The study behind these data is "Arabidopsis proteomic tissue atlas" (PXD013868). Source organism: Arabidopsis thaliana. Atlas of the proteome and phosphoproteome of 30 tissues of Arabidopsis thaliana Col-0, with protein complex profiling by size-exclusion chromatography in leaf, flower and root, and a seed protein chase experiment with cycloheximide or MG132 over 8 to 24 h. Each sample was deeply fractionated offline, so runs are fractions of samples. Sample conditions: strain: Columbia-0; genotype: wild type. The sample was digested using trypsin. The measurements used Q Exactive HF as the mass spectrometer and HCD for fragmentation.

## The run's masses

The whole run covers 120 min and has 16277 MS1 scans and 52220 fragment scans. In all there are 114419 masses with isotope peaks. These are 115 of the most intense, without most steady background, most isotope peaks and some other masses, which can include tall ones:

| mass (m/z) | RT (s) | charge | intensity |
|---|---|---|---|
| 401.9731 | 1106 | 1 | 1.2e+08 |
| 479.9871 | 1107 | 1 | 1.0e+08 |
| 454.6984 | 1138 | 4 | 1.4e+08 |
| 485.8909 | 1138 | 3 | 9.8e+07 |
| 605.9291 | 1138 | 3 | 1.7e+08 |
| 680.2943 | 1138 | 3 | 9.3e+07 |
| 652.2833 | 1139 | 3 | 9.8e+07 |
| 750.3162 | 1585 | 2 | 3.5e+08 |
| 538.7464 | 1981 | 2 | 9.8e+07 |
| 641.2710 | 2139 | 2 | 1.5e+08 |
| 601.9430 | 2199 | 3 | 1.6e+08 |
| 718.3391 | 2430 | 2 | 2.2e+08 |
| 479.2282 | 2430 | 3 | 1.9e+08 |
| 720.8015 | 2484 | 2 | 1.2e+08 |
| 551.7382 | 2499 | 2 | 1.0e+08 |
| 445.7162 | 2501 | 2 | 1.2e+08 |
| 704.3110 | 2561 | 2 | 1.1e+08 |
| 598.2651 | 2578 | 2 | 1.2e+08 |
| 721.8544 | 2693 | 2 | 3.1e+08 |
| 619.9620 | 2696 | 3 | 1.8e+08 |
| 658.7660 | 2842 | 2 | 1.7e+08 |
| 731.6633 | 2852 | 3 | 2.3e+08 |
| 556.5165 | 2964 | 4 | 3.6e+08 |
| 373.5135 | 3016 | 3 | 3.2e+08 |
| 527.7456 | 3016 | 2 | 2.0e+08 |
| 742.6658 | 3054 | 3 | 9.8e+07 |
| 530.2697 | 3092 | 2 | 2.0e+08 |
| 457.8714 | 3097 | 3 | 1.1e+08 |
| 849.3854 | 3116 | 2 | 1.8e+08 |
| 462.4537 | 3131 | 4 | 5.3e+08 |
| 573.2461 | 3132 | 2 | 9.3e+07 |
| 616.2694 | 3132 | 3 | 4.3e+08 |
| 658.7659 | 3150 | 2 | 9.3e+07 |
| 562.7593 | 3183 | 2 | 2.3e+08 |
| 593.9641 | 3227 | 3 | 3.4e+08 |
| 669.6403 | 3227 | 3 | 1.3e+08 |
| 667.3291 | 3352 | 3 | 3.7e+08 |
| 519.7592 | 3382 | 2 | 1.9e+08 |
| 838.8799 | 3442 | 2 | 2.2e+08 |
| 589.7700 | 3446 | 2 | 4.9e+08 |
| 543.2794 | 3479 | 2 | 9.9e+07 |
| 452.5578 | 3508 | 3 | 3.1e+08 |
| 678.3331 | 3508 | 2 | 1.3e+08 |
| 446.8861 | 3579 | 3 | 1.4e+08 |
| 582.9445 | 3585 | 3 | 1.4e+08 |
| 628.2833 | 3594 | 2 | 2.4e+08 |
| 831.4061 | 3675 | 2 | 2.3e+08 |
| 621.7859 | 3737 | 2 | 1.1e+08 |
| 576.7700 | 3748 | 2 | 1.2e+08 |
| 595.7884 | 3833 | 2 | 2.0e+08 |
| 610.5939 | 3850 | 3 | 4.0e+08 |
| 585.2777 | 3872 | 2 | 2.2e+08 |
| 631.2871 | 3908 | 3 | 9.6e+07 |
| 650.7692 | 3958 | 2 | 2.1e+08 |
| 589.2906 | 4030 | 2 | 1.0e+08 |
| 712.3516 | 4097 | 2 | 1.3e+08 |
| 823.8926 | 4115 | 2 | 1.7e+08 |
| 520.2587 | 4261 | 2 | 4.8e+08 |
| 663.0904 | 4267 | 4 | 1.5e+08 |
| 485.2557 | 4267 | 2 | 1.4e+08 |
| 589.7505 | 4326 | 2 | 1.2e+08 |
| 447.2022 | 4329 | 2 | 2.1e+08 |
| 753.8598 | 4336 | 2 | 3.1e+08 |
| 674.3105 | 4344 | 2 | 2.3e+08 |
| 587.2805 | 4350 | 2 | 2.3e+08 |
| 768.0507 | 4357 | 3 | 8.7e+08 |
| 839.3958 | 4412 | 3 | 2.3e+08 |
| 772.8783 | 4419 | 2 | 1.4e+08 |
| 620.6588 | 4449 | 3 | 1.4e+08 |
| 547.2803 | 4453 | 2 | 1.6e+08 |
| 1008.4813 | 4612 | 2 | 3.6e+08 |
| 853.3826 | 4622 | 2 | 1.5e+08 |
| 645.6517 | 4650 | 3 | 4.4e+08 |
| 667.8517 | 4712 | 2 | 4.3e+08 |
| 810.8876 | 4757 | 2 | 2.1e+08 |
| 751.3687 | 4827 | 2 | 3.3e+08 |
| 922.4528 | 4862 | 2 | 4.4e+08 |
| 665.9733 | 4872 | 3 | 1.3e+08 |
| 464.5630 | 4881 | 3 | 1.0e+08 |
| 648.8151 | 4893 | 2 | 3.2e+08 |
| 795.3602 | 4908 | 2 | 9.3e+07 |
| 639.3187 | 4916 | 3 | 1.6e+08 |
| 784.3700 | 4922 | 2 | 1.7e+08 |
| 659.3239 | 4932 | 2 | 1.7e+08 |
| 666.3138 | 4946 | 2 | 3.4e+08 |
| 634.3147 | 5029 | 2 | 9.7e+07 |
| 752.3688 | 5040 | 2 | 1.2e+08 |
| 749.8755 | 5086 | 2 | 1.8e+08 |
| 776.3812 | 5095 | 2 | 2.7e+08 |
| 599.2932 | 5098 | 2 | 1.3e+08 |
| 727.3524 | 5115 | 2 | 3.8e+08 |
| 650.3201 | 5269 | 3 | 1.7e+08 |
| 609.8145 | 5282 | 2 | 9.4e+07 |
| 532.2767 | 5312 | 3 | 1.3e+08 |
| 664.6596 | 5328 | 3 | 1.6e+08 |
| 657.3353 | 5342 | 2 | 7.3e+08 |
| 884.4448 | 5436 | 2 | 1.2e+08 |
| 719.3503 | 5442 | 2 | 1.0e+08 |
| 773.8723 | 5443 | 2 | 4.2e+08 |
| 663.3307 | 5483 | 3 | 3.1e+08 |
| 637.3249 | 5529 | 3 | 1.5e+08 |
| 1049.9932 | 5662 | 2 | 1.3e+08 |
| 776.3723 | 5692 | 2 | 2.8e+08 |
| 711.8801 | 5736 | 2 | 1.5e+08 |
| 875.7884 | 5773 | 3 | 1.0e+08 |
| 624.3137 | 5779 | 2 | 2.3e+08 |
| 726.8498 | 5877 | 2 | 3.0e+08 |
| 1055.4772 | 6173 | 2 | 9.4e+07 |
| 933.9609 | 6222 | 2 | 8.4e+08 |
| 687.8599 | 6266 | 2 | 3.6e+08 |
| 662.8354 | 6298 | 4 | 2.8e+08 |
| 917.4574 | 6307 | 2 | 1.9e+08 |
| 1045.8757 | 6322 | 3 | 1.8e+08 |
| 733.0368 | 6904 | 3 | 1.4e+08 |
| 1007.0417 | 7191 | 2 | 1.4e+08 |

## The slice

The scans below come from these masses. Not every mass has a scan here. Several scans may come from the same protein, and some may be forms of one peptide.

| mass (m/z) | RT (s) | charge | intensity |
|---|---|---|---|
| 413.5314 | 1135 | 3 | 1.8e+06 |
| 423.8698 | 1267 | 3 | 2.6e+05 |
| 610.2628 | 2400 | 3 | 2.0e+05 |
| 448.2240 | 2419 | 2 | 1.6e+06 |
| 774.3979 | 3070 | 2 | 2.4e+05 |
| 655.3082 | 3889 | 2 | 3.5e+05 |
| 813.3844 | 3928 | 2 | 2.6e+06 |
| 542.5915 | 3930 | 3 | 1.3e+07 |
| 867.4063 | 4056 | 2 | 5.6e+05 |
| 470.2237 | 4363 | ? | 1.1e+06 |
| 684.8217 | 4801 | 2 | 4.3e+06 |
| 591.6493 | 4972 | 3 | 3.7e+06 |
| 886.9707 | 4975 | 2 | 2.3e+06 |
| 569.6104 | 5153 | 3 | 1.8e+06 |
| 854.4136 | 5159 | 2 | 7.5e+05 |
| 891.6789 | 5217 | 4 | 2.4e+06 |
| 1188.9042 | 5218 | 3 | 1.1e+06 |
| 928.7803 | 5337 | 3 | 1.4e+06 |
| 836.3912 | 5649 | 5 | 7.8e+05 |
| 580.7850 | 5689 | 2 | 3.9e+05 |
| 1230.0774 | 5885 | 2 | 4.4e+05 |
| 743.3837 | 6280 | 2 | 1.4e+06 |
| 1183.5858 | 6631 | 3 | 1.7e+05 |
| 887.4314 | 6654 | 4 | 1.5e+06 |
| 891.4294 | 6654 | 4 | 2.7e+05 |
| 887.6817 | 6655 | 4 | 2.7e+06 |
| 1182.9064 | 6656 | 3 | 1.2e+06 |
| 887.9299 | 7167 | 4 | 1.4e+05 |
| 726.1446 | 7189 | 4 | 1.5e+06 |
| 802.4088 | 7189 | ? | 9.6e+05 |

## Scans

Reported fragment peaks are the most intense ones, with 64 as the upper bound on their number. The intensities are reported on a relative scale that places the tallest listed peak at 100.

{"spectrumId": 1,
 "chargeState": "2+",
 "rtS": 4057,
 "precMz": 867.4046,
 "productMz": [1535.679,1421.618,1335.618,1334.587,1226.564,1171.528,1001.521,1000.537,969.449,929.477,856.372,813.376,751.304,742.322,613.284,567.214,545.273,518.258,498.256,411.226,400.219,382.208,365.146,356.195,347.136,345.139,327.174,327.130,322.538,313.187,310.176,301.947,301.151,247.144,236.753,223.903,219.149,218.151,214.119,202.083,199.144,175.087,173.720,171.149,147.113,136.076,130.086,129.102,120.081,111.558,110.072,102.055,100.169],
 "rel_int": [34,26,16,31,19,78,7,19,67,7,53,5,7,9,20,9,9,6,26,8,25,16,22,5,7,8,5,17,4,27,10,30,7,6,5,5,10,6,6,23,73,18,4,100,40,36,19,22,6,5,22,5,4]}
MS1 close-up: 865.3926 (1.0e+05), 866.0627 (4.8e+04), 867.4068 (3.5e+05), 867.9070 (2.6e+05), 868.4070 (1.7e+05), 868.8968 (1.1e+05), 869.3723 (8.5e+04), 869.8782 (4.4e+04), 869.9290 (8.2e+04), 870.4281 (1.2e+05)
Peptide: VVNSYW[Oxidation]LNEDSTYK, probability 0.90
Protein: Large ribosomal subunit protein eL15z (RPL15A, O23515) (or a close relative)
Fragment assignments:
- 102.055: imm E
- 129.102: y1-H2O+
- 130.086: y1-NH3+
- 136.076: imm Y
- 147.113: y1+
- 171.149: a2+
- 199.144: b2+
- 202.083: NS internal
- 214.119: VN internal
- 301.151: VNS internal
- 310.176: y2+
- 313.187: b3+
- 347.136: NSY-H2O internal
- 365.146: NSY internal
- 382.208: b4-H2O+
- 400.219: b4+
- 411.226: y3+
- 498.256: y4+
- 545.273: b5-H2O+
- 613.284: y5+
- 742.322: y6+
- 856.372: y7+
- 969.449: y8+
- 1171.528: y9+
- 1334.587: y10+
- 1421.618: y11+
- 1535.679: y12+

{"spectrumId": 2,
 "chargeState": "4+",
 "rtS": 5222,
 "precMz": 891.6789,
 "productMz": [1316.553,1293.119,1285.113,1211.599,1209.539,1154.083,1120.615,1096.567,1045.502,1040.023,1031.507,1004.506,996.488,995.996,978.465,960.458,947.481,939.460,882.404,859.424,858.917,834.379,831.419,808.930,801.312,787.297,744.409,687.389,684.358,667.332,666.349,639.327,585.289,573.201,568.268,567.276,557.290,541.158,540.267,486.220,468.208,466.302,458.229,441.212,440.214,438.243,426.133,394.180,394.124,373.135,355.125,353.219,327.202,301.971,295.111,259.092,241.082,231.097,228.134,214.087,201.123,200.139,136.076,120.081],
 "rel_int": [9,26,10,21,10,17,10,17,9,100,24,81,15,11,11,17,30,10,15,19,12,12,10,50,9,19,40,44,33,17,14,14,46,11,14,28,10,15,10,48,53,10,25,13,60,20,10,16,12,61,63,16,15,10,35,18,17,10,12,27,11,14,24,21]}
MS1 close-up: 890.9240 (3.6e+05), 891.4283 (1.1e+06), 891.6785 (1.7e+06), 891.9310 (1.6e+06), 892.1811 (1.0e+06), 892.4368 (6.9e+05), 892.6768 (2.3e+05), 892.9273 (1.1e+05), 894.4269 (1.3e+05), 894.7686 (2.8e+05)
Peptide: EENIVVFM[Oxidation]YDDIANNYENPRPGTIINSPHGK selected as M+1, probability 0.99
Protein: Vacuolar-processing enzyme gamma-isozyme (At4g32940, Q39119)
Fragment assignments:
- 120.081: imm F
- 136.076: imm Y
- 200.139: NI-CO internal
- 228.134: NI internal
- 231.097: a2+
- 241.082: b2-H2O+
- 259.092: b2+
- 295.111: FM[Oxidation] internal
- 327.202: NIV internal
- 355.125: b3-H2O+
- 373.135: b3+
- 394.124: YDD internal
- 394.180: VFM[Oxidation] internal
- 426.133: M[Oxidation]YD internal
- 438.243: y4+
- 458.229: a4+
- 468.208: b4-H2O+
- 486.220: b4+
- 541.158: M[Oxidation]YDD internal
- 557.290: a5+
- 567.276: b5-H2O+
- 568.268: b5-NH3+
- 573.201: FM[Oxidation]YD internal
- 585.289: b5+
- 639.327: y6+
- 666.349: b6-H2O+
- 667.332: b6-NH3+
- 684.358: b6+
- 687.389: y13++
- 744.409: y14++
- 808.930: y15++
- 831.419: b7+
- 947.481: y17++
- 960.458: y25+++
- 978.465: b8+
- 995.996: y18-NH3++
- 1004.506: y18++
- 1031.507: y19-NH3++
- 1040.023: y19++
- 1096.567: y20++
- 1120.615: y11+
- 1154.083: y21++
- 1211.599: y22++
- 1293.119: y23++

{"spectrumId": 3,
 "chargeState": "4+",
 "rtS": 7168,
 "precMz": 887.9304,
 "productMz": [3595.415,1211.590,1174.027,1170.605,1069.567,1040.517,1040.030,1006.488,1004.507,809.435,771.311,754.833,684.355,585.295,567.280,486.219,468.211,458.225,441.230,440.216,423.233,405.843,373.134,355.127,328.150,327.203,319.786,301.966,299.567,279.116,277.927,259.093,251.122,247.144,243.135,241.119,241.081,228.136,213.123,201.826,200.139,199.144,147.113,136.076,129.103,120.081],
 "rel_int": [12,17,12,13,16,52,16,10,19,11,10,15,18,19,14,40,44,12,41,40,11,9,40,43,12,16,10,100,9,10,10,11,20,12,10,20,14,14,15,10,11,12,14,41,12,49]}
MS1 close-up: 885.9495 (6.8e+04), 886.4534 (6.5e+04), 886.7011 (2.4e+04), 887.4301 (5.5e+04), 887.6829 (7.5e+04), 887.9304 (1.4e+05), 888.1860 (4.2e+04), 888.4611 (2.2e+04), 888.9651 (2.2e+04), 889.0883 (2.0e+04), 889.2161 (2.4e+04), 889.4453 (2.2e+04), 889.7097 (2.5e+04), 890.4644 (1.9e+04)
Peptide: EENIVVFMYDDIANNYENPRPGTIINSPHGK selected as M+2, probability 0.90
Protein: Vacuolar-processing enzyme gamma-isozyme (At4g32940, Q39119)
Fragment assignments:
- 120.081: imm F
- 129.103: y1-H2O+
- 136.076: imm Y
- 147.113: y1+
- 199.144: VV internal
- 200.139: NI-CO internal
- 228.136: NI internal
- 241.081: b2-H2O+
- 247.144: VF internal
- 251.122: FM-CO internal
- 259.093: b2+
- 279.116: FM internal
- 327.203: NIV internal
- 355.127: b3-H2O+
- 373.134: b3+
- 458.225: a4+
- 468.211: b4-H2O+
- 486.219: b4+
- 567.280: b5-H2O+
- 585.295: b5+
- 684.355: b6+
- 1004.507: y18++
- 1040.030: y19++
- 1211.590: y22++

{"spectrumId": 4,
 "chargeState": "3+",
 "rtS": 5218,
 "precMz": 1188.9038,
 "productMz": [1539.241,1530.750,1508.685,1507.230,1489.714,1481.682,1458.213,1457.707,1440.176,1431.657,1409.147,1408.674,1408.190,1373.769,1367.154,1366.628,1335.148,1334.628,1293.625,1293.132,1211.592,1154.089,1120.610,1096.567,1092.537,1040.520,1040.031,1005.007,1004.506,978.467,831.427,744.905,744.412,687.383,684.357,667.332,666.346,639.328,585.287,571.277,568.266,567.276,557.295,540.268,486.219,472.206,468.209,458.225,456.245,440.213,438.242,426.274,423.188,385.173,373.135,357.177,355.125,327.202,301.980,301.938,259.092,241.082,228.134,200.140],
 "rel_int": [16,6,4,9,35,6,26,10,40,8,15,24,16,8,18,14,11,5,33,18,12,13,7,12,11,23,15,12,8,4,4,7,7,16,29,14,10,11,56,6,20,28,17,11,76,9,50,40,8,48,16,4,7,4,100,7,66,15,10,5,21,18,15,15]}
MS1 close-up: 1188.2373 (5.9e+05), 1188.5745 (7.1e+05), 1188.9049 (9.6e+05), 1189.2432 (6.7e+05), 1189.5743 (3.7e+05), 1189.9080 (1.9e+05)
Peptide: EENIVVFM[Oxidation]YDDIANNYENPRPGTIINSPHGK selected as M+2, probability 0.99
Protein: Vacuolar-processing enzyme gamma-isozyme (At4g32940, Q39119)
Fragment assignments:
- 200.140: NI-CO internal
- 228.134: NI internal
- 241.082: b2-H2O+
- 259.092: b2+
- 327.202: NIV internal
- 355.125: b3-H2O+
- 357.177: ENI internal
- 373.135: b3+
- 426.274: NIVV internal
- 438.242: y4+
- 456.245: ENIV internal
- 458.225: a4+
- 468.209: b4-H2O+
- 486.219: b4+
- 557.295: a5+
- 567.276: b5-H2O+
- 568.266: b5-NH3+
- 585.287: b5+
- 639.328: y6+
- 666.346: b6-H2O+
- 667.332: b6-NH3+
- 684.357: b6+
- 687.383: y13++
- 744.412: y14++
- 831.427: b7+
- 978.467: b8+
- 1004.506: y18++
- 1005.007: y18++ iso1
- 1040.031: y19++
- 1096.567: y20++
- 1120.610: y11+
- 1154.089: y21++
- 1211.592: y22++
- 1293.132: y23++
- 1293.625: y23++ iso1
- 1366.628: y24++
- 1373.769: y13+
- 1431.657: y25-NH3++
- 1440.176: y25++
- 1457.707: y26-CH4SO++
- 1458.213: y26-CH4SO++ iso1
- 1489.714: y26++
- 1530.750: y27-NH3++
- 1539.241: y27++

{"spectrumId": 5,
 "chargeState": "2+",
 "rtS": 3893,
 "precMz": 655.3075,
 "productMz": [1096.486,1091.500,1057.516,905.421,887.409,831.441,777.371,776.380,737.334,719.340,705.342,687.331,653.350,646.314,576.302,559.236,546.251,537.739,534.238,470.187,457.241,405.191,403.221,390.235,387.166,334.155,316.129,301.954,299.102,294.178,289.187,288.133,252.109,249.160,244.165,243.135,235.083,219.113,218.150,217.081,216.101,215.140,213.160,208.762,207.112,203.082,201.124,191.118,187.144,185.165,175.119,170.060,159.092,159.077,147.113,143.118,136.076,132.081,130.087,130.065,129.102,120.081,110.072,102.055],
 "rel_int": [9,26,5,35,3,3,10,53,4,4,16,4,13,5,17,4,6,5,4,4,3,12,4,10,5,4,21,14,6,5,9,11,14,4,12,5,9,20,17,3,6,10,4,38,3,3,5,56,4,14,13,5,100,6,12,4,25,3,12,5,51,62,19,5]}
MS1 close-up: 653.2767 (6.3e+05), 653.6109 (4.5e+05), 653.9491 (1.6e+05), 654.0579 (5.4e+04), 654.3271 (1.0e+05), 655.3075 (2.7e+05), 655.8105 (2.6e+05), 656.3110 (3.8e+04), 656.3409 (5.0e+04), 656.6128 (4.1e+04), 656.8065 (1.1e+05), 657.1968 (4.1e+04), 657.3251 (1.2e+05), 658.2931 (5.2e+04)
Peptide: AFWEAEGETAKA, probability 0.99
Protein: Copper transport protein ATX1 (ATX1, Q94BT9)
Fragment assignments:
- 102.055: imm E
- 120.081: imm F
- 159.092: imm W
- 191.118: a2+
- 201.124: y2-NH3+
- 218.150: y2+
- 219.113: b2+
- 288.133: WE-CO internal
- 289.187: y3+
- 316.129: WE internal
- 334.155: FW internal
- 387.166: WEA internal
- 390.235: y4+
- 405.191: b3+
- 534.238: b4+
- 537.739: y10-NH3++
- 546.251: y10++
- 576.302: y6+
- 687.331: y7-H2O+
- 705.342: y7+
- 776.380: y8+
- 887.409: y9-H2O+
- 905.421: y9+
- 1091.500: y10+

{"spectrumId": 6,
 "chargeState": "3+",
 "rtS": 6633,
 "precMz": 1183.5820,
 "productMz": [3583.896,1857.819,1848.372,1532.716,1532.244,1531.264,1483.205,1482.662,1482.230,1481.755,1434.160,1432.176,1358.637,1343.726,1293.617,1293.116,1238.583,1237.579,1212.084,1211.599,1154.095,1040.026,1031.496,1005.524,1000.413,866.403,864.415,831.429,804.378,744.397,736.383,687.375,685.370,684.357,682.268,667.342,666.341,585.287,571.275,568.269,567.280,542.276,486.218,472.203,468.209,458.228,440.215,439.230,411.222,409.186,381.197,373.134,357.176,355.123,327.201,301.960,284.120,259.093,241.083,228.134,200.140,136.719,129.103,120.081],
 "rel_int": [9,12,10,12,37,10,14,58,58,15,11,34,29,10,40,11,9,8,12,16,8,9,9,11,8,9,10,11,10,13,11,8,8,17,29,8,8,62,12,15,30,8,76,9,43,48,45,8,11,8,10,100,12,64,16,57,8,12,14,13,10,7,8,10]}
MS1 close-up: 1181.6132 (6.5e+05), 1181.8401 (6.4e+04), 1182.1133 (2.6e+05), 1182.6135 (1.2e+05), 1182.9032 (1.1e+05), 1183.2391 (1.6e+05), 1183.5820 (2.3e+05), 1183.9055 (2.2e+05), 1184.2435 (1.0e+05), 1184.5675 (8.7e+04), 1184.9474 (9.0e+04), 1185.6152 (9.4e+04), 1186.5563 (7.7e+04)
Peptide: EENIVVFMYDDIANNYENPRPGTIINSPHGK selected as M+2, probability 0.90
Protein: Vacuolar-processing enzyme gamma-isozyme (At4g32940, Q39119)
Fragment assignments:
- 120.081: imm F
- 129.103: y1-H2O+
- 200.140: NI-CO internal
- 228.134: NI internal
- 241.083: b2-H2O+
- 259.093: b2+
- 327.201: NIV internal
- 355.123: b3-H2O+
- 357.176: ENI internal
- 373.134: b3+
- 458.228: a4+
- 468.209: b4-H2O+
- 486.218: b4+
- 567.280: b5-H2O+
- 568.269: b5-NH3+
- 585.287: b5+
- 666.341: b6-H2O+
- 667.342: b6-NH3+
- 684.357: b6+
- 687.375: y13++
- 744.397: y14++
- 831.429: b7+
- 1031.496: y19-NH3++
- 1040.026: y19++
- 1154.095: y21++
- 1211.599: y22++
- 1293.116: y23++
- 1293.617: y23++ iso1
- 1358.637: y24++
- 1432.176: y25++
- 1531.264: y27++

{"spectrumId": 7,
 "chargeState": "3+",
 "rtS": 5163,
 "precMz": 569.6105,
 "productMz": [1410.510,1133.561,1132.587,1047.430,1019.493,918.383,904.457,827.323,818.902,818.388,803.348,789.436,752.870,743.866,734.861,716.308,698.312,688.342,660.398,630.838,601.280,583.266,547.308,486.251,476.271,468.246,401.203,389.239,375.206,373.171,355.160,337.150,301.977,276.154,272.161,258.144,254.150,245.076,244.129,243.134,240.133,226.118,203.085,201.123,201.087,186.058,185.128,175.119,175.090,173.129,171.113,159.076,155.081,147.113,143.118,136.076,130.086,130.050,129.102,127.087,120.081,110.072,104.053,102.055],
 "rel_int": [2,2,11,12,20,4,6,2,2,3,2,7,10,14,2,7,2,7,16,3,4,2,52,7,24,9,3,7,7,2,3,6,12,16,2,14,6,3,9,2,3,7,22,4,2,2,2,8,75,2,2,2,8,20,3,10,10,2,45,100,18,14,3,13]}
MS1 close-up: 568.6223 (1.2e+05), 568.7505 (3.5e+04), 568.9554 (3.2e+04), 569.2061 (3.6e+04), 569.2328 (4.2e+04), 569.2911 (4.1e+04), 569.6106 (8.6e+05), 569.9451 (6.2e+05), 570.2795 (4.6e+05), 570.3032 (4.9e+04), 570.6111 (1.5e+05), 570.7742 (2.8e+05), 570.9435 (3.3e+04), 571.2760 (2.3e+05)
Peptide: AMEDKIDDEIASLEK, probability 0.99
Protein: Thioredoxin domain-containing protein 9 homolog (At2g18990, O64628)
Fragment assignments:
- 102.055: imm E
- 104.053: imm M
- 129.102: y1-H2O+
- 130.086: y1-NH3+
- 147.113: y1+
- 159.076: AS internal
- 173.129: SL-CO internal
- 175.090: a2+
- 185.128: IA internal
- 201.123: SL internal
- 203.085: b2+
- 243.134: EI internal
- 244.129: DK internal
- 245.076: ED internal
- 254.150: IAS-H2O internal
- 258.144: y2-H2O+
- 272.161: IAS internal
- 276.154: y2+
- 355.160: EDK-H2O internal
- 373.171: EDK internal
- 389.239: y3+
- 401.203: EIAS internal
- 476.271: y4+
- 547.308: y5+
- 630.838: y11++
- 660.398: y6+
- 688.342: b6+
- 743.866: y13-H2O++
- 752.870: y13++
- 789.436: y7+
- 803.348: b7+
- 818.388: y14++
- 904.457: y8+
- 918.383: b8+
- 1019.493: y9+
- 1047.430: b9+
- 1132.587: y10+

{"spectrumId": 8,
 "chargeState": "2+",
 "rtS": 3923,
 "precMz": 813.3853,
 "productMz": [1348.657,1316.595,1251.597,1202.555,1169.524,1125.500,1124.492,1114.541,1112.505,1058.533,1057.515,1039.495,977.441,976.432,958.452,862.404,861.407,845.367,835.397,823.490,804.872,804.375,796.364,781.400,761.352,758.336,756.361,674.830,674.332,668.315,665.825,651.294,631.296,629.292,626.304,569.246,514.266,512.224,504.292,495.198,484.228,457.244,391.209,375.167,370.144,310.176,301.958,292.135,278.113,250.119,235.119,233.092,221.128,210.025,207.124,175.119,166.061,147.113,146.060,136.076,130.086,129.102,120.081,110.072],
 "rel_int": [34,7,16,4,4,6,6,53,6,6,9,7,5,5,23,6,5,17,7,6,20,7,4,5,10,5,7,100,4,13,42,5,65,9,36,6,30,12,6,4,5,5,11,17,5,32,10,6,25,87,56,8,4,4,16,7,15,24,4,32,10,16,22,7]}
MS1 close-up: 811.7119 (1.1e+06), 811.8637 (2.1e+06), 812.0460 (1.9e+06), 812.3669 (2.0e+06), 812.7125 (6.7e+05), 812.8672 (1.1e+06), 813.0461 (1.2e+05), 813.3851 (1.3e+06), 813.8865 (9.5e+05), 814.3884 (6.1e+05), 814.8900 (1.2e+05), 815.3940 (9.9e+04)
Peptide: NYPHGVLSEDGFYK, probability 0.99
Protein: hypothetical protein (AT9943_LOCUS9031, A0A7G2EIU9)
Fragment assignments:
- 110.072: imm H
- 120.081: imm F
- 129.102: y1-H2O+
- 130.086: y1-NH3+
- 136.076: imm Y
- 147.113: y1+
- 207.124: PH-CO internal
- 235.119: PH internal
- 250.119: a2+
- 278.113: b2+
- 310.176: y2+
- 375.167: b3+
- 391.209: PHGV internal
- 457.244: y3+
- 484.228: a4+
- 495.198: b4-NH3+
- 504.292: PHGVL internal
- 512.224: b4+
- 514.266: y4+
- 569.246: b5+
- 626.304: y11++
- 629.292: y5+
- 651.294: b6-NH3+
- 665.825: y12-H2O++
- 668.315: b6+
- 674.830: y12++
- 756.361: y13++
- 758.336: y6+
- 781.400: b7+
- 804.375: p-H2O++
- 804.872: p-NH3++
- 845.367: y7+
- 958.452: y8+
- 1057.515: y9+
- 1112.505: b10+
- 1114.541: y10+
- 1169.524: b11+
- 1251.597: y11+
- 1316.595: b12+
- 1348.657: y12+

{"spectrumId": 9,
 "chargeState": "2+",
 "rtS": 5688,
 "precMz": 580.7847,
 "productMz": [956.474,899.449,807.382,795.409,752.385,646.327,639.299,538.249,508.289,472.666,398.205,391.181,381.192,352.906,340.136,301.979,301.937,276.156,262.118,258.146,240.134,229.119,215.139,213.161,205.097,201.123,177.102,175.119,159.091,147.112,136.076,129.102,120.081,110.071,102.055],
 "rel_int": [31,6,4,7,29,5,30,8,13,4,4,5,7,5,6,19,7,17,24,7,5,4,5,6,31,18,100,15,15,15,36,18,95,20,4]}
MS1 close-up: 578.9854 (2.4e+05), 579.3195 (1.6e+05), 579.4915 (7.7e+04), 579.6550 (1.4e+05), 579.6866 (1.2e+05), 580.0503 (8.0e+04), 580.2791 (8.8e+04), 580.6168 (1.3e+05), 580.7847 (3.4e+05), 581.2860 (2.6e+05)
Peptide: GFGFITFDEK, probability 0.99
Protein: Glycine-rich RNA-binding protein RZ1A (RZ1A, Q9LIN3)
Fragment assignments:
- 102.055: imm E
- 120.081: imm F
- 129.102: y1-H2O+
- 147.112: y1+
- 177.102: a2+
- 205.097: b2+
- 215.139: IT internal
- 258.146: y2-H2O+
- 262.118: b3+
- 276.156: y2+
- 391.181: y3+
- 538.249: y4+
- 639.299: y5+
- 752.385: y6+
- 899.449: y7+
- 956.474: y8+

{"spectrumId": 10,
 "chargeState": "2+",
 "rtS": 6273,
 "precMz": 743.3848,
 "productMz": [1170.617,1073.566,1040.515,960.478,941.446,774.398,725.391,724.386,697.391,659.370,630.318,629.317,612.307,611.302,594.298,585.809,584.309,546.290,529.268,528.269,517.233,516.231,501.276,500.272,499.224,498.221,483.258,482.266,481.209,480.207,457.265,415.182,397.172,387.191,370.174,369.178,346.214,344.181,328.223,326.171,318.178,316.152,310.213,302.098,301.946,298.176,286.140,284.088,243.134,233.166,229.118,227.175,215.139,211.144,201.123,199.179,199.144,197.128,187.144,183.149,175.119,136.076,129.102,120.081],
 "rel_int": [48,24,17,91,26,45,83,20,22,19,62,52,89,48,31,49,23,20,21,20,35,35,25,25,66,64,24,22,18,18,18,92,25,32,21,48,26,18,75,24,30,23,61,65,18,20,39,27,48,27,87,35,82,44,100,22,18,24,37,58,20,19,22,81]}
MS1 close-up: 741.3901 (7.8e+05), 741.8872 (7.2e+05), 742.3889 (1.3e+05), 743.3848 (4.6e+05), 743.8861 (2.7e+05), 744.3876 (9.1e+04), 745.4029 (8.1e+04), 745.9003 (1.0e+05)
Peptide: DLSPLWDIDLNGK, probability 0.99
Protein: Probable galacturonosyltransferase 13 (GAUT13, Q0WV13)
Fragment assignments:
- 129.102: y1-H2O+
- 201.123: a2+
- 229.118: b2+
- 298.176: LSP internal
- 316.152: b3+
- 318.178: y3+
- 528.269: y5-H2O+
- 529.268: y5-NH3+
- 546.290: y5+
- 585.809: y10++
- 629.317: y11++
- 659.370: y6+
- 774.398: y7+
- 960.478: y8+
- 1073.566: y9+
- 1170.617: y10+

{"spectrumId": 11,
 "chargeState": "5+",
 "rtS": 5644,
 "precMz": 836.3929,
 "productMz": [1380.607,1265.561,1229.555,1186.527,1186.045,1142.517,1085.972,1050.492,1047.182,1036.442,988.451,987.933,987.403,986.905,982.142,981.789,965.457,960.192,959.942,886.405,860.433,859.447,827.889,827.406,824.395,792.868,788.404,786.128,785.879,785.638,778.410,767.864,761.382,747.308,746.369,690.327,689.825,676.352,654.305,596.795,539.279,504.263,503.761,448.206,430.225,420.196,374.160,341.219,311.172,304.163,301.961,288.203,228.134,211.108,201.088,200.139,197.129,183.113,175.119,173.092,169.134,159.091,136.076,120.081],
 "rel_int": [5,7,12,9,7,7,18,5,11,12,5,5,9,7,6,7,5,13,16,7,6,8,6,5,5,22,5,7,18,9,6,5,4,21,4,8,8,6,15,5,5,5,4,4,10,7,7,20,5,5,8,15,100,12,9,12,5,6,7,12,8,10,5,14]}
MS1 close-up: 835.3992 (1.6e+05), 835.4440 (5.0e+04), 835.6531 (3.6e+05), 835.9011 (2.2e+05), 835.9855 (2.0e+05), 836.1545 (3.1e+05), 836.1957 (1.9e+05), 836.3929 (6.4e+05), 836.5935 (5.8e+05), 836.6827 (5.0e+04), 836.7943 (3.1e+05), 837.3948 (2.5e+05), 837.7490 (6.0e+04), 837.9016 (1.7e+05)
Peptide: INLPAGGHPTAVAFADDASSIVVAC[Carbamidomethyl]HHMSGSSLYMYGEDK selected as M+2, probability 0.90
Protein: hypothetical protein (AT9943_LOCUS14412, A0A7G2EYW1)
Fragment assignments:
- 120.081: imm F
- 136.076: imm Y
- 200.139: a2+
- 211.108: b2-NH3+
- 228.134: b2+
- 341.219: b3+
- 374.160: y3-NH3+
- 448.206: y4+
- 986.905: y17++
- 987.403: y17++ iso1
- 1036.442: y18++
- 1085.972: y19++
- 1142.517: y20++
- 1186.045: y21++
- 1229.555: y22++

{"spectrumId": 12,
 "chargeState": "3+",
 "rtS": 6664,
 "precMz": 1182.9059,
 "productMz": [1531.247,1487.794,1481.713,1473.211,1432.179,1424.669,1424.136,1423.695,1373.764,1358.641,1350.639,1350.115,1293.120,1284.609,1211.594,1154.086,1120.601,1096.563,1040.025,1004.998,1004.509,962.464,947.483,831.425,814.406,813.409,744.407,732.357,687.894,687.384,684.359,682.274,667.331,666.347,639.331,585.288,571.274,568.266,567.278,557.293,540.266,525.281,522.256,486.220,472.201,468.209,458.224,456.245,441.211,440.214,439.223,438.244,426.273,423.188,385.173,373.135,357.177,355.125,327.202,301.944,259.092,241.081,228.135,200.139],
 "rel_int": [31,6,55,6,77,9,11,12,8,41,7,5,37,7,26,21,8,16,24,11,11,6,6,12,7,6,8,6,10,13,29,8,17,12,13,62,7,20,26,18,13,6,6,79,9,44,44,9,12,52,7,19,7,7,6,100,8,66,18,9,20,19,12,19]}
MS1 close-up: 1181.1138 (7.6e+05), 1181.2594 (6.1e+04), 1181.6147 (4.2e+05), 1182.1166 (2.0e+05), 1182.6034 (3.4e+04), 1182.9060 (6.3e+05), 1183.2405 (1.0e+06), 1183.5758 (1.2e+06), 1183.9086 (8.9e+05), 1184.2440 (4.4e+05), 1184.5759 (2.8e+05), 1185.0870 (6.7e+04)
Peptide: EENIVVFMYDDIANNYENPRPGTIINSPHGK, probability 0.99
Protein: Vacuolar-processing enzyme gamma-isozyme (At4g32940, Q39119)
Fragment assignments:
- 200.139: NI-CO internal
- 228.135: NI internal
- 241.081: b2-H2O+
- 259.092: b2+
- 327.202: NIV internal
- 355.125: b3-H2O+
- 357.177: ENI internal
- 373.135: b3+
- 426.273: NIVV internal
- 438.244: y4+
- 456.245: ENIV internal
- 458.224: a4+
- 468.209: b4-H2O+
- 486.220: b4+
- 525.281: y5+
- 557.293: a5+
- 567.278: b5-H2O+
- 568.266: b5-NH3+
- 585.288: b5+
- 666.347: b6-H2O+
- 667.331: b6-NH3+
- 684.359: b6+
- 687.384: y13++
- 744.407: y14++
- 813.409: b7-H2O+
- 814.406: b7-NH3+
- 831.425: b7+
- 947.483: y17++
- 962.464: b8+
- 1004.509: y18++
- 1040.025: y19++
- 1096.563: y20++
- 1120.601: y11+
- 1154.086: y21++
- 1211.594: y22++
- 1284.609: y23-NH3++
- 1293.120: y23++
- 1358.641: y24++
- 1373.764: y13+
- 1432.179: y25++
- 1473.211: y26-NH3++
- 1481.713: y26++
- 1487.794: y14+
- 1531.247: y27++

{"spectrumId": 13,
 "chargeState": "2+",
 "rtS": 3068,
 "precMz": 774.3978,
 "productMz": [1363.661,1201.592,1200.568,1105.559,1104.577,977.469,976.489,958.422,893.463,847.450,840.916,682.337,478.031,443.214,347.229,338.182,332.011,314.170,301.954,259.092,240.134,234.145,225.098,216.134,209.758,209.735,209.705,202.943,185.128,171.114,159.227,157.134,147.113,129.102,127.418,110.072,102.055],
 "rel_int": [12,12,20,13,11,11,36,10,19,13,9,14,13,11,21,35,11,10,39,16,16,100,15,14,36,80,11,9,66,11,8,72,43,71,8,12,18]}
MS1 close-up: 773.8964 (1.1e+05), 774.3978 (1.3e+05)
Peptide: ALEEKEEELEISK selected as M+1, probability 0.99
Protein: Protein involved in starch initiation 1 (PII1, Q8H1E5)
Fragment assignments:
- 102.055: imm E
- 129.102: y1-H2O+
- 147.113: y1+
- 157.134: a2+
- 185.128: b2+
- 216.134: y2-H2O+
- 234.145: y2+
- 259.092: EE internal
- 314.170: b3+
- 347.229: y3+
- 443.214: b4+
- 682.337: b6-H2O+
- 847.450: y7+
- 958.422: b8+
- 976.489: y8+
- 1104.577: y9+
- 1200.568: b10+

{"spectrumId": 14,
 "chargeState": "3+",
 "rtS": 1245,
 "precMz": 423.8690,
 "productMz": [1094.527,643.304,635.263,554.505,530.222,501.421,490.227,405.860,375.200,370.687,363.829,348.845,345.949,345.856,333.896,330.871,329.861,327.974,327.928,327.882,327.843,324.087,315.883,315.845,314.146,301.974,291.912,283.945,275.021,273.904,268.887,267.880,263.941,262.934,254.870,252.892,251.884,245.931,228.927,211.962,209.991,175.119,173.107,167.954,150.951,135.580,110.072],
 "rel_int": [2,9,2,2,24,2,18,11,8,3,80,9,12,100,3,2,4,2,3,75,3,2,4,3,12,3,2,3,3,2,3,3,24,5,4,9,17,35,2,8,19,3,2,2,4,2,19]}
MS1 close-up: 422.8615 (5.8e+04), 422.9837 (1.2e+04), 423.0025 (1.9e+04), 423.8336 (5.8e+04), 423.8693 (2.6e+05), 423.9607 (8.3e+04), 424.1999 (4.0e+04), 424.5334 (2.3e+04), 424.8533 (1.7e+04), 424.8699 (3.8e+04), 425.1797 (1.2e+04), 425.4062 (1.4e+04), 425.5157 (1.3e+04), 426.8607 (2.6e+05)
Peptide: REEDLHDAER, probability 0.90
Protein: Protein involved in starch initiation 1 (PII1, Q8H1E5)
Fragment assignments:
- 110.072: imm H
- 175.119: y1+
- 314.146: y5++
- 370.687: y6++
- 375.200: y3+
- 490.227: y4+
- 530.222: b4+
- 643.304: b5+

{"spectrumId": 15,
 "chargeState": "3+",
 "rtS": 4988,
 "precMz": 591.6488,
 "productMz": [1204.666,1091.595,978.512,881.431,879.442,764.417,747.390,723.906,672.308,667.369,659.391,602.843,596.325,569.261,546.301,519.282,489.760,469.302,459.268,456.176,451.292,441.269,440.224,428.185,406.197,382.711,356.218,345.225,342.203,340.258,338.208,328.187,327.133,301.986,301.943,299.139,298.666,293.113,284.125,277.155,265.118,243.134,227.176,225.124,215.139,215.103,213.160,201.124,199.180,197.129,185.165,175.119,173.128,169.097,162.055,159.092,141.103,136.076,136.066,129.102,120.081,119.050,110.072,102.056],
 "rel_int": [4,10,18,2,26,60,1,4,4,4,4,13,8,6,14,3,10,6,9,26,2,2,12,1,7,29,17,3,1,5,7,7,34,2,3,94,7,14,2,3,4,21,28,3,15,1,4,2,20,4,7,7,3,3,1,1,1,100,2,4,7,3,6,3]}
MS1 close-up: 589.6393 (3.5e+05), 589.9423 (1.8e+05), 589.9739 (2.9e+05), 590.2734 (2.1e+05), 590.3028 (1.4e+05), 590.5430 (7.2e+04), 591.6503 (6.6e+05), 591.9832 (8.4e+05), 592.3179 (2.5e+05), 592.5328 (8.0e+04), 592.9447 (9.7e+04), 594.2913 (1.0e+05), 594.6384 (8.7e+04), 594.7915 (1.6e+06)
Peptide: YYEIILVDPAHNAVR, probability 0.99
Protein: Large ribosomal subunit protein eL15z (RPL15A, O23515) (or a close relative)
Fragment assignments:
- 102.056: imm E
- 110.072: imm H
- 136.076: imm Y
- 141.103: PA-CO internal
- 169.097: PA internal
- 175.119: y1+
- 185.165: LV-CO internal
- 199.180: II-CO internal
- 213.160: LV internal
- 215.103: VD internal
- 215.139: EI-CO internal
- 225.124: EI-H2O internal
- 227.176: II internal
- 243.134: EI internal
- 265.118: YE-CO internal
- 284.125: DPA internal
- 293.113: YE internal
- 298.666: y5++
- 299.139: a2+
- 327.133: b2+
- 328.187: LVD internal
- 338.208: EII-H2O internal
- 340.258: IIL internal
- 345.225: y3+
- 356.218: EII internal
- 382.711: y7++
- 406.197: YEI internal
- 428.185: a3+
- 440.224: y8++
- 441.269: ILVD internal
- 456.176: b3+
- 459.268: y4+
- 469.302: EIIL internal
- 489.760: y9++
- 519.282: YEII internal
- 546.301: y10++
- 569.261: b4+
- 596.325: y5+
- 602.843: y11++
- 659.391: y12++
- 667.369: y6+
- 723.906: y13++
- 747.390: y7-NH3+
- 764.417: y7+
- 879.442: y8+
- 978.512: y9+
- 1091.595: y10+

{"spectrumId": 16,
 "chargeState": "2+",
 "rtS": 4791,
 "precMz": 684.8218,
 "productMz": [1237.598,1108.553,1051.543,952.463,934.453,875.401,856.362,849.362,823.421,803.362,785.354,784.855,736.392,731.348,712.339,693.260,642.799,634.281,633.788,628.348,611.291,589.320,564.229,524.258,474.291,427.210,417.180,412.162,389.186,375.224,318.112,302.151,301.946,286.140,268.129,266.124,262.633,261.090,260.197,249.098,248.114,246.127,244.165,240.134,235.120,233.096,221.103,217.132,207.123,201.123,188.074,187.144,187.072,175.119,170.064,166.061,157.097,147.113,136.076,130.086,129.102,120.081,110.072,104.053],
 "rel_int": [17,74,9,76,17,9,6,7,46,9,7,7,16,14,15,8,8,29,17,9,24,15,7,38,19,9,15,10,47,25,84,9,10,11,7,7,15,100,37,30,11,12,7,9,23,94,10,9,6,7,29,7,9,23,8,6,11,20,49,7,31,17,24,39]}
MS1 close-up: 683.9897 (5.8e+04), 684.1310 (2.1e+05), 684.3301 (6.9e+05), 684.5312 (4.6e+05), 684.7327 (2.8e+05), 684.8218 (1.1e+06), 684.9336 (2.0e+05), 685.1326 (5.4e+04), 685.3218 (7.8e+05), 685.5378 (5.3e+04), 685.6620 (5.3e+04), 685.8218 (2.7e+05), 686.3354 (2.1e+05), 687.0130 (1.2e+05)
Peptide: MEGVESFDVDIK, probability 0.99
Protein: Copper transport protein ATX1 (ATX1, Q94BT9)
Fragment assignments:
- 104.053: imm M
- 120.081: imm F
- 129.102: y1-H2O+
- 130.086: y1-NH3+
- 147.113: y1+
- 157.097: GV internal
- 187.072: EG internal
- 233.096: a2+
- 260.197: y2+
- 261.090: b2+
- 268.129: EGV-H2O internal
- 286.140: EGV internal
- 318.112: b3+
- 375.224: y3+
- 389.186: a4+
- 417.180: b4+
- 474.291: y4+
- 589.320: y5+
- 736.392: y6+
- 823.421: y7+
- 934.453: y8-H2O+
- 952.463: y8+
- 1108.553: y10+
- 1237.598: y11+

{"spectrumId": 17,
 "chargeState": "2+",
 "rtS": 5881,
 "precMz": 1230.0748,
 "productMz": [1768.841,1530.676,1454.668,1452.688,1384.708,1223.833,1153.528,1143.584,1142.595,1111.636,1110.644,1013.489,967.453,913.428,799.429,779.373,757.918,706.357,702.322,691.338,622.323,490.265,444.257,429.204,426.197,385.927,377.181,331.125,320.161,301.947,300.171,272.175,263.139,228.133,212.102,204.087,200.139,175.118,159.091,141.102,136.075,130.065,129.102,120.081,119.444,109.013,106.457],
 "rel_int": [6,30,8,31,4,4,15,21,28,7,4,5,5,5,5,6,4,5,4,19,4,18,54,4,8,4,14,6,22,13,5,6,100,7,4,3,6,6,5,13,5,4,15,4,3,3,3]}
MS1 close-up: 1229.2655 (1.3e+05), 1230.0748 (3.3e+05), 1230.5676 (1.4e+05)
Peptide: not identified

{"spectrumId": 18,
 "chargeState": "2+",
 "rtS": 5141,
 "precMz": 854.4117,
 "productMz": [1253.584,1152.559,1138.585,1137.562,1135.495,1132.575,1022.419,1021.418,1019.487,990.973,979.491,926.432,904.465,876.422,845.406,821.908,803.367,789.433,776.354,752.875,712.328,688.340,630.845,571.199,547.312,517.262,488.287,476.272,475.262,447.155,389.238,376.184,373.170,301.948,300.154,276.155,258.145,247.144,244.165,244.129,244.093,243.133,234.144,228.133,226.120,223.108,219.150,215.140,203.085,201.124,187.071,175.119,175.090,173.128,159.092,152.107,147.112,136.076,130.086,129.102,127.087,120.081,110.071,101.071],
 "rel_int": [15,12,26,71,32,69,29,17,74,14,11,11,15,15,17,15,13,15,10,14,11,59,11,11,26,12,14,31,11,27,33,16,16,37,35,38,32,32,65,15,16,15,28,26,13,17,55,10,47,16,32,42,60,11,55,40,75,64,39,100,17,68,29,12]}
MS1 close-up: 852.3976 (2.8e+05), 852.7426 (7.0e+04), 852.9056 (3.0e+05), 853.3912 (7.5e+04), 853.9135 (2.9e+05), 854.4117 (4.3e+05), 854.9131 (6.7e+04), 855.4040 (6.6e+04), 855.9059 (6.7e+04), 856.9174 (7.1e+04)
Peptide: AMEDKIDDEIASLEK selected as M+1, probability 0.99
Protein: Thioredoxin domain-containing protein 9 homolog (At2g18990, O64628)
Fragment assignments:
- 129.102: y1-H2O+
- 130.086: y1-NH3+
- 147.112: y1+
- 175.090: a2+
- 203.085: b2+
- 258.145: y2-H2O+
- 276.155: y2+
- 373.170: EDK internal
- 389.238: y3+
- 447.155: b4+
- 476.272: y4+
- 547.312: y5+
- 630.845: y11++
- 688.340: b6+
- 752.875: y13++
- 789.433: y7+
- 803.367: b7+
- 845.406: p-NH3++
- 904.465: y8+
- 1019.487: y9+
- 1132.575: y10+

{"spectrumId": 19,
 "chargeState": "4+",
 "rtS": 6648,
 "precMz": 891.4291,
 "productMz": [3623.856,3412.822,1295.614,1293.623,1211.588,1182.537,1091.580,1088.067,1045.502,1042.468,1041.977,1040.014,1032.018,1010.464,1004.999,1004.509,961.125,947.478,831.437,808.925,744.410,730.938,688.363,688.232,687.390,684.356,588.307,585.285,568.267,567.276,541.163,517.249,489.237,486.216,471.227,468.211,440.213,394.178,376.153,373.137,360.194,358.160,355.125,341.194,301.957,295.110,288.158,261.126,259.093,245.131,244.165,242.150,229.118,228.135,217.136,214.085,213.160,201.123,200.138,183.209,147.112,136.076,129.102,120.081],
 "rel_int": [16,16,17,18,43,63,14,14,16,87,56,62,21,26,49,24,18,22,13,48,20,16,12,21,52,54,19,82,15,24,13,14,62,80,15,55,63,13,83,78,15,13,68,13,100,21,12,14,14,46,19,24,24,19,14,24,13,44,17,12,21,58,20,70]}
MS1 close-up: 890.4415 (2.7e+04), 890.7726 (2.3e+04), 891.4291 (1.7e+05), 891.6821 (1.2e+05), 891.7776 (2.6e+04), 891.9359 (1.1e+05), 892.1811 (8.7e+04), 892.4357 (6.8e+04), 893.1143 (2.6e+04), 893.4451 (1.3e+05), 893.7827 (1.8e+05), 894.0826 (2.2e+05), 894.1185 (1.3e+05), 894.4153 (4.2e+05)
Relative to scan 12, this peptide measures about 15.99 Da heavier. Shared peaks include scan 12's b6+, b7+, y13++, y14++, y17++, y18++, y19++ and y22++.
Peptide: EENIVVFM[Oxidation]YDDIANNYENPRPGTIINSPHGK, probability 0.99
Protein: Vacuolar-processing enzyme gamma-isozyme (At4g32940, Q39119)
Fragment assignments:
- 120.081: imm F
- 129.102: y1-H2O+
- 136.076: imm Y
- 147.112: y1+
- 200.138: NI-CO internal
- 201.123: DI-CO internal
- 213.160: IV internal
- 228.135: NI internal
- 229.118: DI internal
- 259.093: b2+
- 295.110: FM[Oxidation] internal
- 341.194: y3+
- 355.125: b3-H2O+
- 373.137: b3+
- 394.178: VFM[Oxidation] internal
- 468.211: b4-H2O+
- 486.216: b4+
- 541.163: M[Oxidation]YDD internal
- 567.276: b5-H2O+
- 568.267: b5-NH3+
- 585.285: b5+
- 684.356: b6+
- 687.390: y13++
- 744.410: y14++
- 808.925: y15++
- 831.437: b7+
- 947.478: y17++
- 1004.509: y18++
- 1040.014: y19++
- 1088.067: y20-NH3++
- 1211.588: y22++

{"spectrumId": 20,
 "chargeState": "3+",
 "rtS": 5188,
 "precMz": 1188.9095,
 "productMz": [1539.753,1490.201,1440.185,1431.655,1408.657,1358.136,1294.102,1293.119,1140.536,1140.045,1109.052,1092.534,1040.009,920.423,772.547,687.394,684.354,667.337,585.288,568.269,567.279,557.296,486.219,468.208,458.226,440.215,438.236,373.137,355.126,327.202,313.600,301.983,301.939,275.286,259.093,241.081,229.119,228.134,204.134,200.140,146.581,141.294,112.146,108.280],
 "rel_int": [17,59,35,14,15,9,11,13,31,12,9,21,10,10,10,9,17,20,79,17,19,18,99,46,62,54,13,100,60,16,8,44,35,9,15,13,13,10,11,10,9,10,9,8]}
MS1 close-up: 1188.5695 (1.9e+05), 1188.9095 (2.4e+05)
Peptide: EENIVVFM[Oxidation]YDDIANNYENPRPGTIINSPHGK selected as M+2, probability 0.85
Protein: Vacuolar-processing enzyme gamma-isozyme (At4g32940, Q39119)
Fragment assignments:
- 200.140: NI-CO internal
- 204.134: y2+
- 228.134: NI internal
- 229.119: DI internal
- 241.081: b2-H2O+
- 259.093: b2+
- 327.202: NIV internal
- 355.126: b3-H2O+
- 373.137: b3+
- 458.226: a4+
- 468.208: b4-H2O+
- 486.219: b4+
- 557.296: a5+
- 567.279: b5-H2O+
- 568.269: b5-NH3+
- 585.288: b5+
- 667.337: b6-NH3+
- 684.354: b6+
- 687.394: y13++
- 1040.009: y19++
- 1293.119: y23++
- 1358.136: y24-NH3++
- 1431.655: y25-NH3++
- 1440.185: y25++

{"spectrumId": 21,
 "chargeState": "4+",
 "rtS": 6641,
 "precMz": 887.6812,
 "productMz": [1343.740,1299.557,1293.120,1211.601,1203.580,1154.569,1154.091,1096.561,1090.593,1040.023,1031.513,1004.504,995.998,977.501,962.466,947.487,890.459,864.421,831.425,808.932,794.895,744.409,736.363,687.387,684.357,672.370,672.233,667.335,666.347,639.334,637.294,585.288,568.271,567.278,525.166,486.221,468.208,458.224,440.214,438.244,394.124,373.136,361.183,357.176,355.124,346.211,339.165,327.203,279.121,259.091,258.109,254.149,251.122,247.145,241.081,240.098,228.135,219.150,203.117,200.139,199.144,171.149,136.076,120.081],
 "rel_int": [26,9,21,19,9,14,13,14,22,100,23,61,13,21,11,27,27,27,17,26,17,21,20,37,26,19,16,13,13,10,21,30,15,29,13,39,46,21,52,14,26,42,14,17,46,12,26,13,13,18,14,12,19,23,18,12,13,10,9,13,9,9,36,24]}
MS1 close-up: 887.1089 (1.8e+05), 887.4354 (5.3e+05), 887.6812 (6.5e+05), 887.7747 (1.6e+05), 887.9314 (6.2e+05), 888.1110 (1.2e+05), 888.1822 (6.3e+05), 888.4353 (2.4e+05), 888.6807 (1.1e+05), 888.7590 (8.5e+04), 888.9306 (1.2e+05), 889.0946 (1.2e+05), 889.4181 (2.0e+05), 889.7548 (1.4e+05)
Peptide: EENIVVFMYDDIANNYENPRPGTIINSPHGK selected as M+1, probability 0.99
Protein: Vacuolar-processing enzyme gamma-isozyme (At4g32940, Q39119)
Fragment assignments:
- 120.081: imm F
- 136.076: imm Y
- 171.149: VV-CO internal
- 199.144: VV internal
- 200.139: NI-CO internal
- 219.150: VF-CO internal
- 228.135: NI internal
- 241.081: b2-H2O+
- 247.145: VF internal
- 259.091: b2+
- 327.203: NIV internal
- 339.165: ENI-H2O internal
- 346.211: VVF internal
- 355.124: b3-H2O+
- 357.176: ENI internal
- 373.136: b3+
- 394.124: YDD internal
- 438.244: y4+
- 458.224: a4+
- 468.208: b4-H2O+
- 486.221: b4+
- 525.166: MYDD internal
- 567.278: b5-H2O+
- 585.288: b5+
- 666.347: b6-H2O+
- 667.335: b6-NH3+
- 684.357: b6+
- 687.387: y13++
- 744.409: y14++
- 808.932: y15++
- 831.425: b7+
- 890.459: y16++
- 947.487: y17++
- 962.466: b8+
- 995.998: y18-NH3++
- 1004.504: y18++
- 1031.513: y19-NH3++
- 1040.023: y19++
- 1096.561: y20++
- 1154.091: y21++
- 1211.601: y22++
- 1293.120: y23++

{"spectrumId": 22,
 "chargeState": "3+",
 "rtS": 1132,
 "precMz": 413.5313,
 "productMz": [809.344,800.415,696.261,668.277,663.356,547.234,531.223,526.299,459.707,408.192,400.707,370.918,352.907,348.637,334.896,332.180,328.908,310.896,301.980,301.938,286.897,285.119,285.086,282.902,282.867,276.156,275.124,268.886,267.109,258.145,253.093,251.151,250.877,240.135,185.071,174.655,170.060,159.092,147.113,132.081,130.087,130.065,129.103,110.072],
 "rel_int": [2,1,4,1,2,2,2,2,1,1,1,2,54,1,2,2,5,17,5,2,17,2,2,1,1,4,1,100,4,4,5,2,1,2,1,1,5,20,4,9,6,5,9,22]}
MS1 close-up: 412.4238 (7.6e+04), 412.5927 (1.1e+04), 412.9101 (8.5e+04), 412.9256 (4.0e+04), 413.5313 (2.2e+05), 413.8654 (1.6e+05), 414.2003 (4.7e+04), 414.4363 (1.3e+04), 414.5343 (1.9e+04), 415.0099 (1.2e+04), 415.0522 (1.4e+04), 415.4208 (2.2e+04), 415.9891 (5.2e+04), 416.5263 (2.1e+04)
Peptide: WDHHHIHEK, probability 0.99
Protein: hypothetical protein (AT9943_LOCUS14412, A0A7G2EYW1)
Fragment assignments:
- 110.072: imm H
- 129.103: y1-H2O+
- 130.087: y1-NH3+
- 147.113: y1+
- 159.092: imm W
- 258.145: y2-H2O+
- 276.156: y2+
- 332.180: y5++
- 400.707: y6++
- 526.299: y4+
- 663.356: y5+
- 800.415: y6+

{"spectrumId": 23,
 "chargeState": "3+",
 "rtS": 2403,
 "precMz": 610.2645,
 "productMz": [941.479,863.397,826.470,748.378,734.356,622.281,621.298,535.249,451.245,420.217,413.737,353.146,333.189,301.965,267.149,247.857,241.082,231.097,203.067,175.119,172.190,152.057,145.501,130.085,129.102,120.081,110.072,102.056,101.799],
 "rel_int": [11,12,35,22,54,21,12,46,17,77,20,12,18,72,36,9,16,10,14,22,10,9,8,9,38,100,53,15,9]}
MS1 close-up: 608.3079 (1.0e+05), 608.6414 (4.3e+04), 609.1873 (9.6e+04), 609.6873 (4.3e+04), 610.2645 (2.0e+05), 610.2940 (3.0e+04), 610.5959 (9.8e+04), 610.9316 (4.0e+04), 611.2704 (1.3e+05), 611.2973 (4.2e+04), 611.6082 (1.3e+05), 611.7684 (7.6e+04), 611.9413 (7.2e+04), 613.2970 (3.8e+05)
Peptide: FFRPAENDDDSN[Deamidated]SGTR, probability 0.55 or FFRPAEN[Deamidated]DDDSNSGTR, probability 0.30
Protein: Vacuolar-processing enzyme gamma-isozyme (At4g32940, Q39119)
Fragment assignments for the leading candidate:
- 102.056: imm E
- 120.081: imm F
- 175.119: y1+
- 203.067: DS internal
- 267.149: a2+
- 333.189: y3+
- 420.217: y4+
- 451.245: b3+
- 535.249: y5+
- 622.281: y6+
- 748.378: b6+

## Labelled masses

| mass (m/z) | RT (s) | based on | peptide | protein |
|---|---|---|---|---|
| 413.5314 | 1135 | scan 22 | WDHHHIHEK | hypothetical protein (A0A7G2EYW1) |
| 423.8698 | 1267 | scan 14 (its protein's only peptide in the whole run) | REEDLHDAER | PII1 (rests on one peptide) |
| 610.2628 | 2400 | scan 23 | FFRPAENDDDSN[Deamidated]SGTR (uncertain) | At4g32940 |
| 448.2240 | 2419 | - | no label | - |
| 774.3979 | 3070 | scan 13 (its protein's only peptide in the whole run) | ALEEKEEELEISK selected as M+1 | PII1 (rests on one peptide) |
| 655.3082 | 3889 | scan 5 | AFWEAEGETAKA | ATX1 |
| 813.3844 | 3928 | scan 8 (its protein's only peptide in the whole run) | NYPHGVLSEDGFYK | hypothetical protein (A0A7G2EIU9) (rests on one peptide) |
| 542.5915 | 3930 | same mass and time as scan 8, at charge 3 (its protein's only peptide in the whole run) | NYPHGVLSEDGFYK | hypothetical protein (A0A7G2EIU9) (rests on one peptide) |
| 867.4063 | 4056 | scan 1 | VVNSYW[Oxidation]LNEDSTYK | RPL15A (or a close relative) |
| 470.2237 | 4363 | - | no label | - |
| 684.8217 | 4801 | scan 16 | MEGVESFDVDIK | ATX1 |
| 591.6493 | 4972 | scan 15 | YYEIILVDPAHNAVR | RPL15A (or a close relative) |
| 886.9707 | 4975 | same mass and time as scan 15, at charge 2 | YYEIILVDPAHNAVR | RPL15A (or a close relative) |
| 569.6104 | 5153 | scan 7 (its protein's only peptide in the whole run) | AMEDKIDDEIASLEK | At2g18990 (rests on one peptide) |
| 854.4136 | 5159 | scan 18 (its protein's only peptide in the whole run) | AMEDKIDDEIASLEK selected as M+1 | At2g18990 (rests on one peptide) |
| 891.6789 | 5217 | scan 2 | EENIVVFM[Oxidation]YDDIANNYENPRPGTIINSPHGK selected as M+1 | At4g32940 |
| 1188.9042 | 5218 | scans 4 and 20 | EENIVVFM[Oxidation]YDDIANNYENPRPGTIINSPHGK selected as M+2 | At4g32940 |
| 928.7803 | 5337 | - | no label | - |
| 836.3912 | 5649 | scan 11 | INLPAGGHPTAVAFADDASSIVVAC[Carbamidomethyl]HHMSGSSLYMYGEDK selected as M+2 | hypothetical protein (A0A7G2EYW1) |
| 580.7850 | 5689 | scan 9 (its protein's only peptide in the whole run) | GFGFITFDEK | RZ1A (rests on one peptide) |
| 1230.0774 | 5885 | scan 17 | no label | - |
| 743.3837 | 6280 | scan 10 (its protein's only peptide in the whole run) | DLSPLWDIDLNGK | GAUT13 (rests on one peptide) |
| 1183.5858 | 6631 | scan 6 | EENIVVFMYDDIANNYENPRPGTIINSPHGK selected as M+2 | At4g32940 |
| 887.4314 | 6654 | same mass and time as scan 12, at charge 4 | EENIVVFMYDDIANNYENPRPGTIINSPHGK | At4g32940 |
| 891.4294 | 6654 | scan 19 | EENIVVFM[Oxidation]YDDIANNYENPRPGTIINSPHGK | At4g32940 |
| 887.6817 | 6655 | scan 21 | EENIVVFMYDDIANNYENPRPGTIINSPHGK selected as M+1 | At4g32940 |
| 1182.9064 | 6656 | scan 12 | EENIVVFMYDDIANNYENPRPGTIINSPHGK | At4g32940 |
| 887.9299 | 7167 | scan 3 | EENIVVFMYDDIANNYENPRPGTIINSPHGK selected as M+2 | At4g32940 |
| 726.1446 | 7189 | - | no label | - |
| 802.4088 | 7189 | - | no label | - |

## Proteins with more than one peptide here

- Scans 1 and 15: 2 peptides of Large ribosomal subunit protein eL15z (RPL15A, O23515). These scans cover residues 115-143 of its 204 residues. Each could also come from a close relative.
- Scans 2, 3, 4, 6, 12, 19, 20, 21 and 23: 2 peptides of Vacuolar-processing enzyme gamma-isozyme (At4g32940, Q39119). These scans cover residues 44-59 and 93-123 of its 494 residues.
- Scans 5 and 16: 2 peptides of Copper transport protein ATX1 (ATX1, Q94BT9). These scans cover residues 27-38 and 65-76 of its 76 residues.
- Scans 11 and 22: 2 peptides of hypothetical protein (AT9943_LOCUS14412, A0A7G2EYW1). These scans cover residues 128-167 and 182-190 of its 573 residues.
- Scans 13 and 14: 2 peptides of Protein involved in starch initiation 1 (PII1, Q8H1E5). These scans cover residues 124-133 and 260-272 of its 783 residues.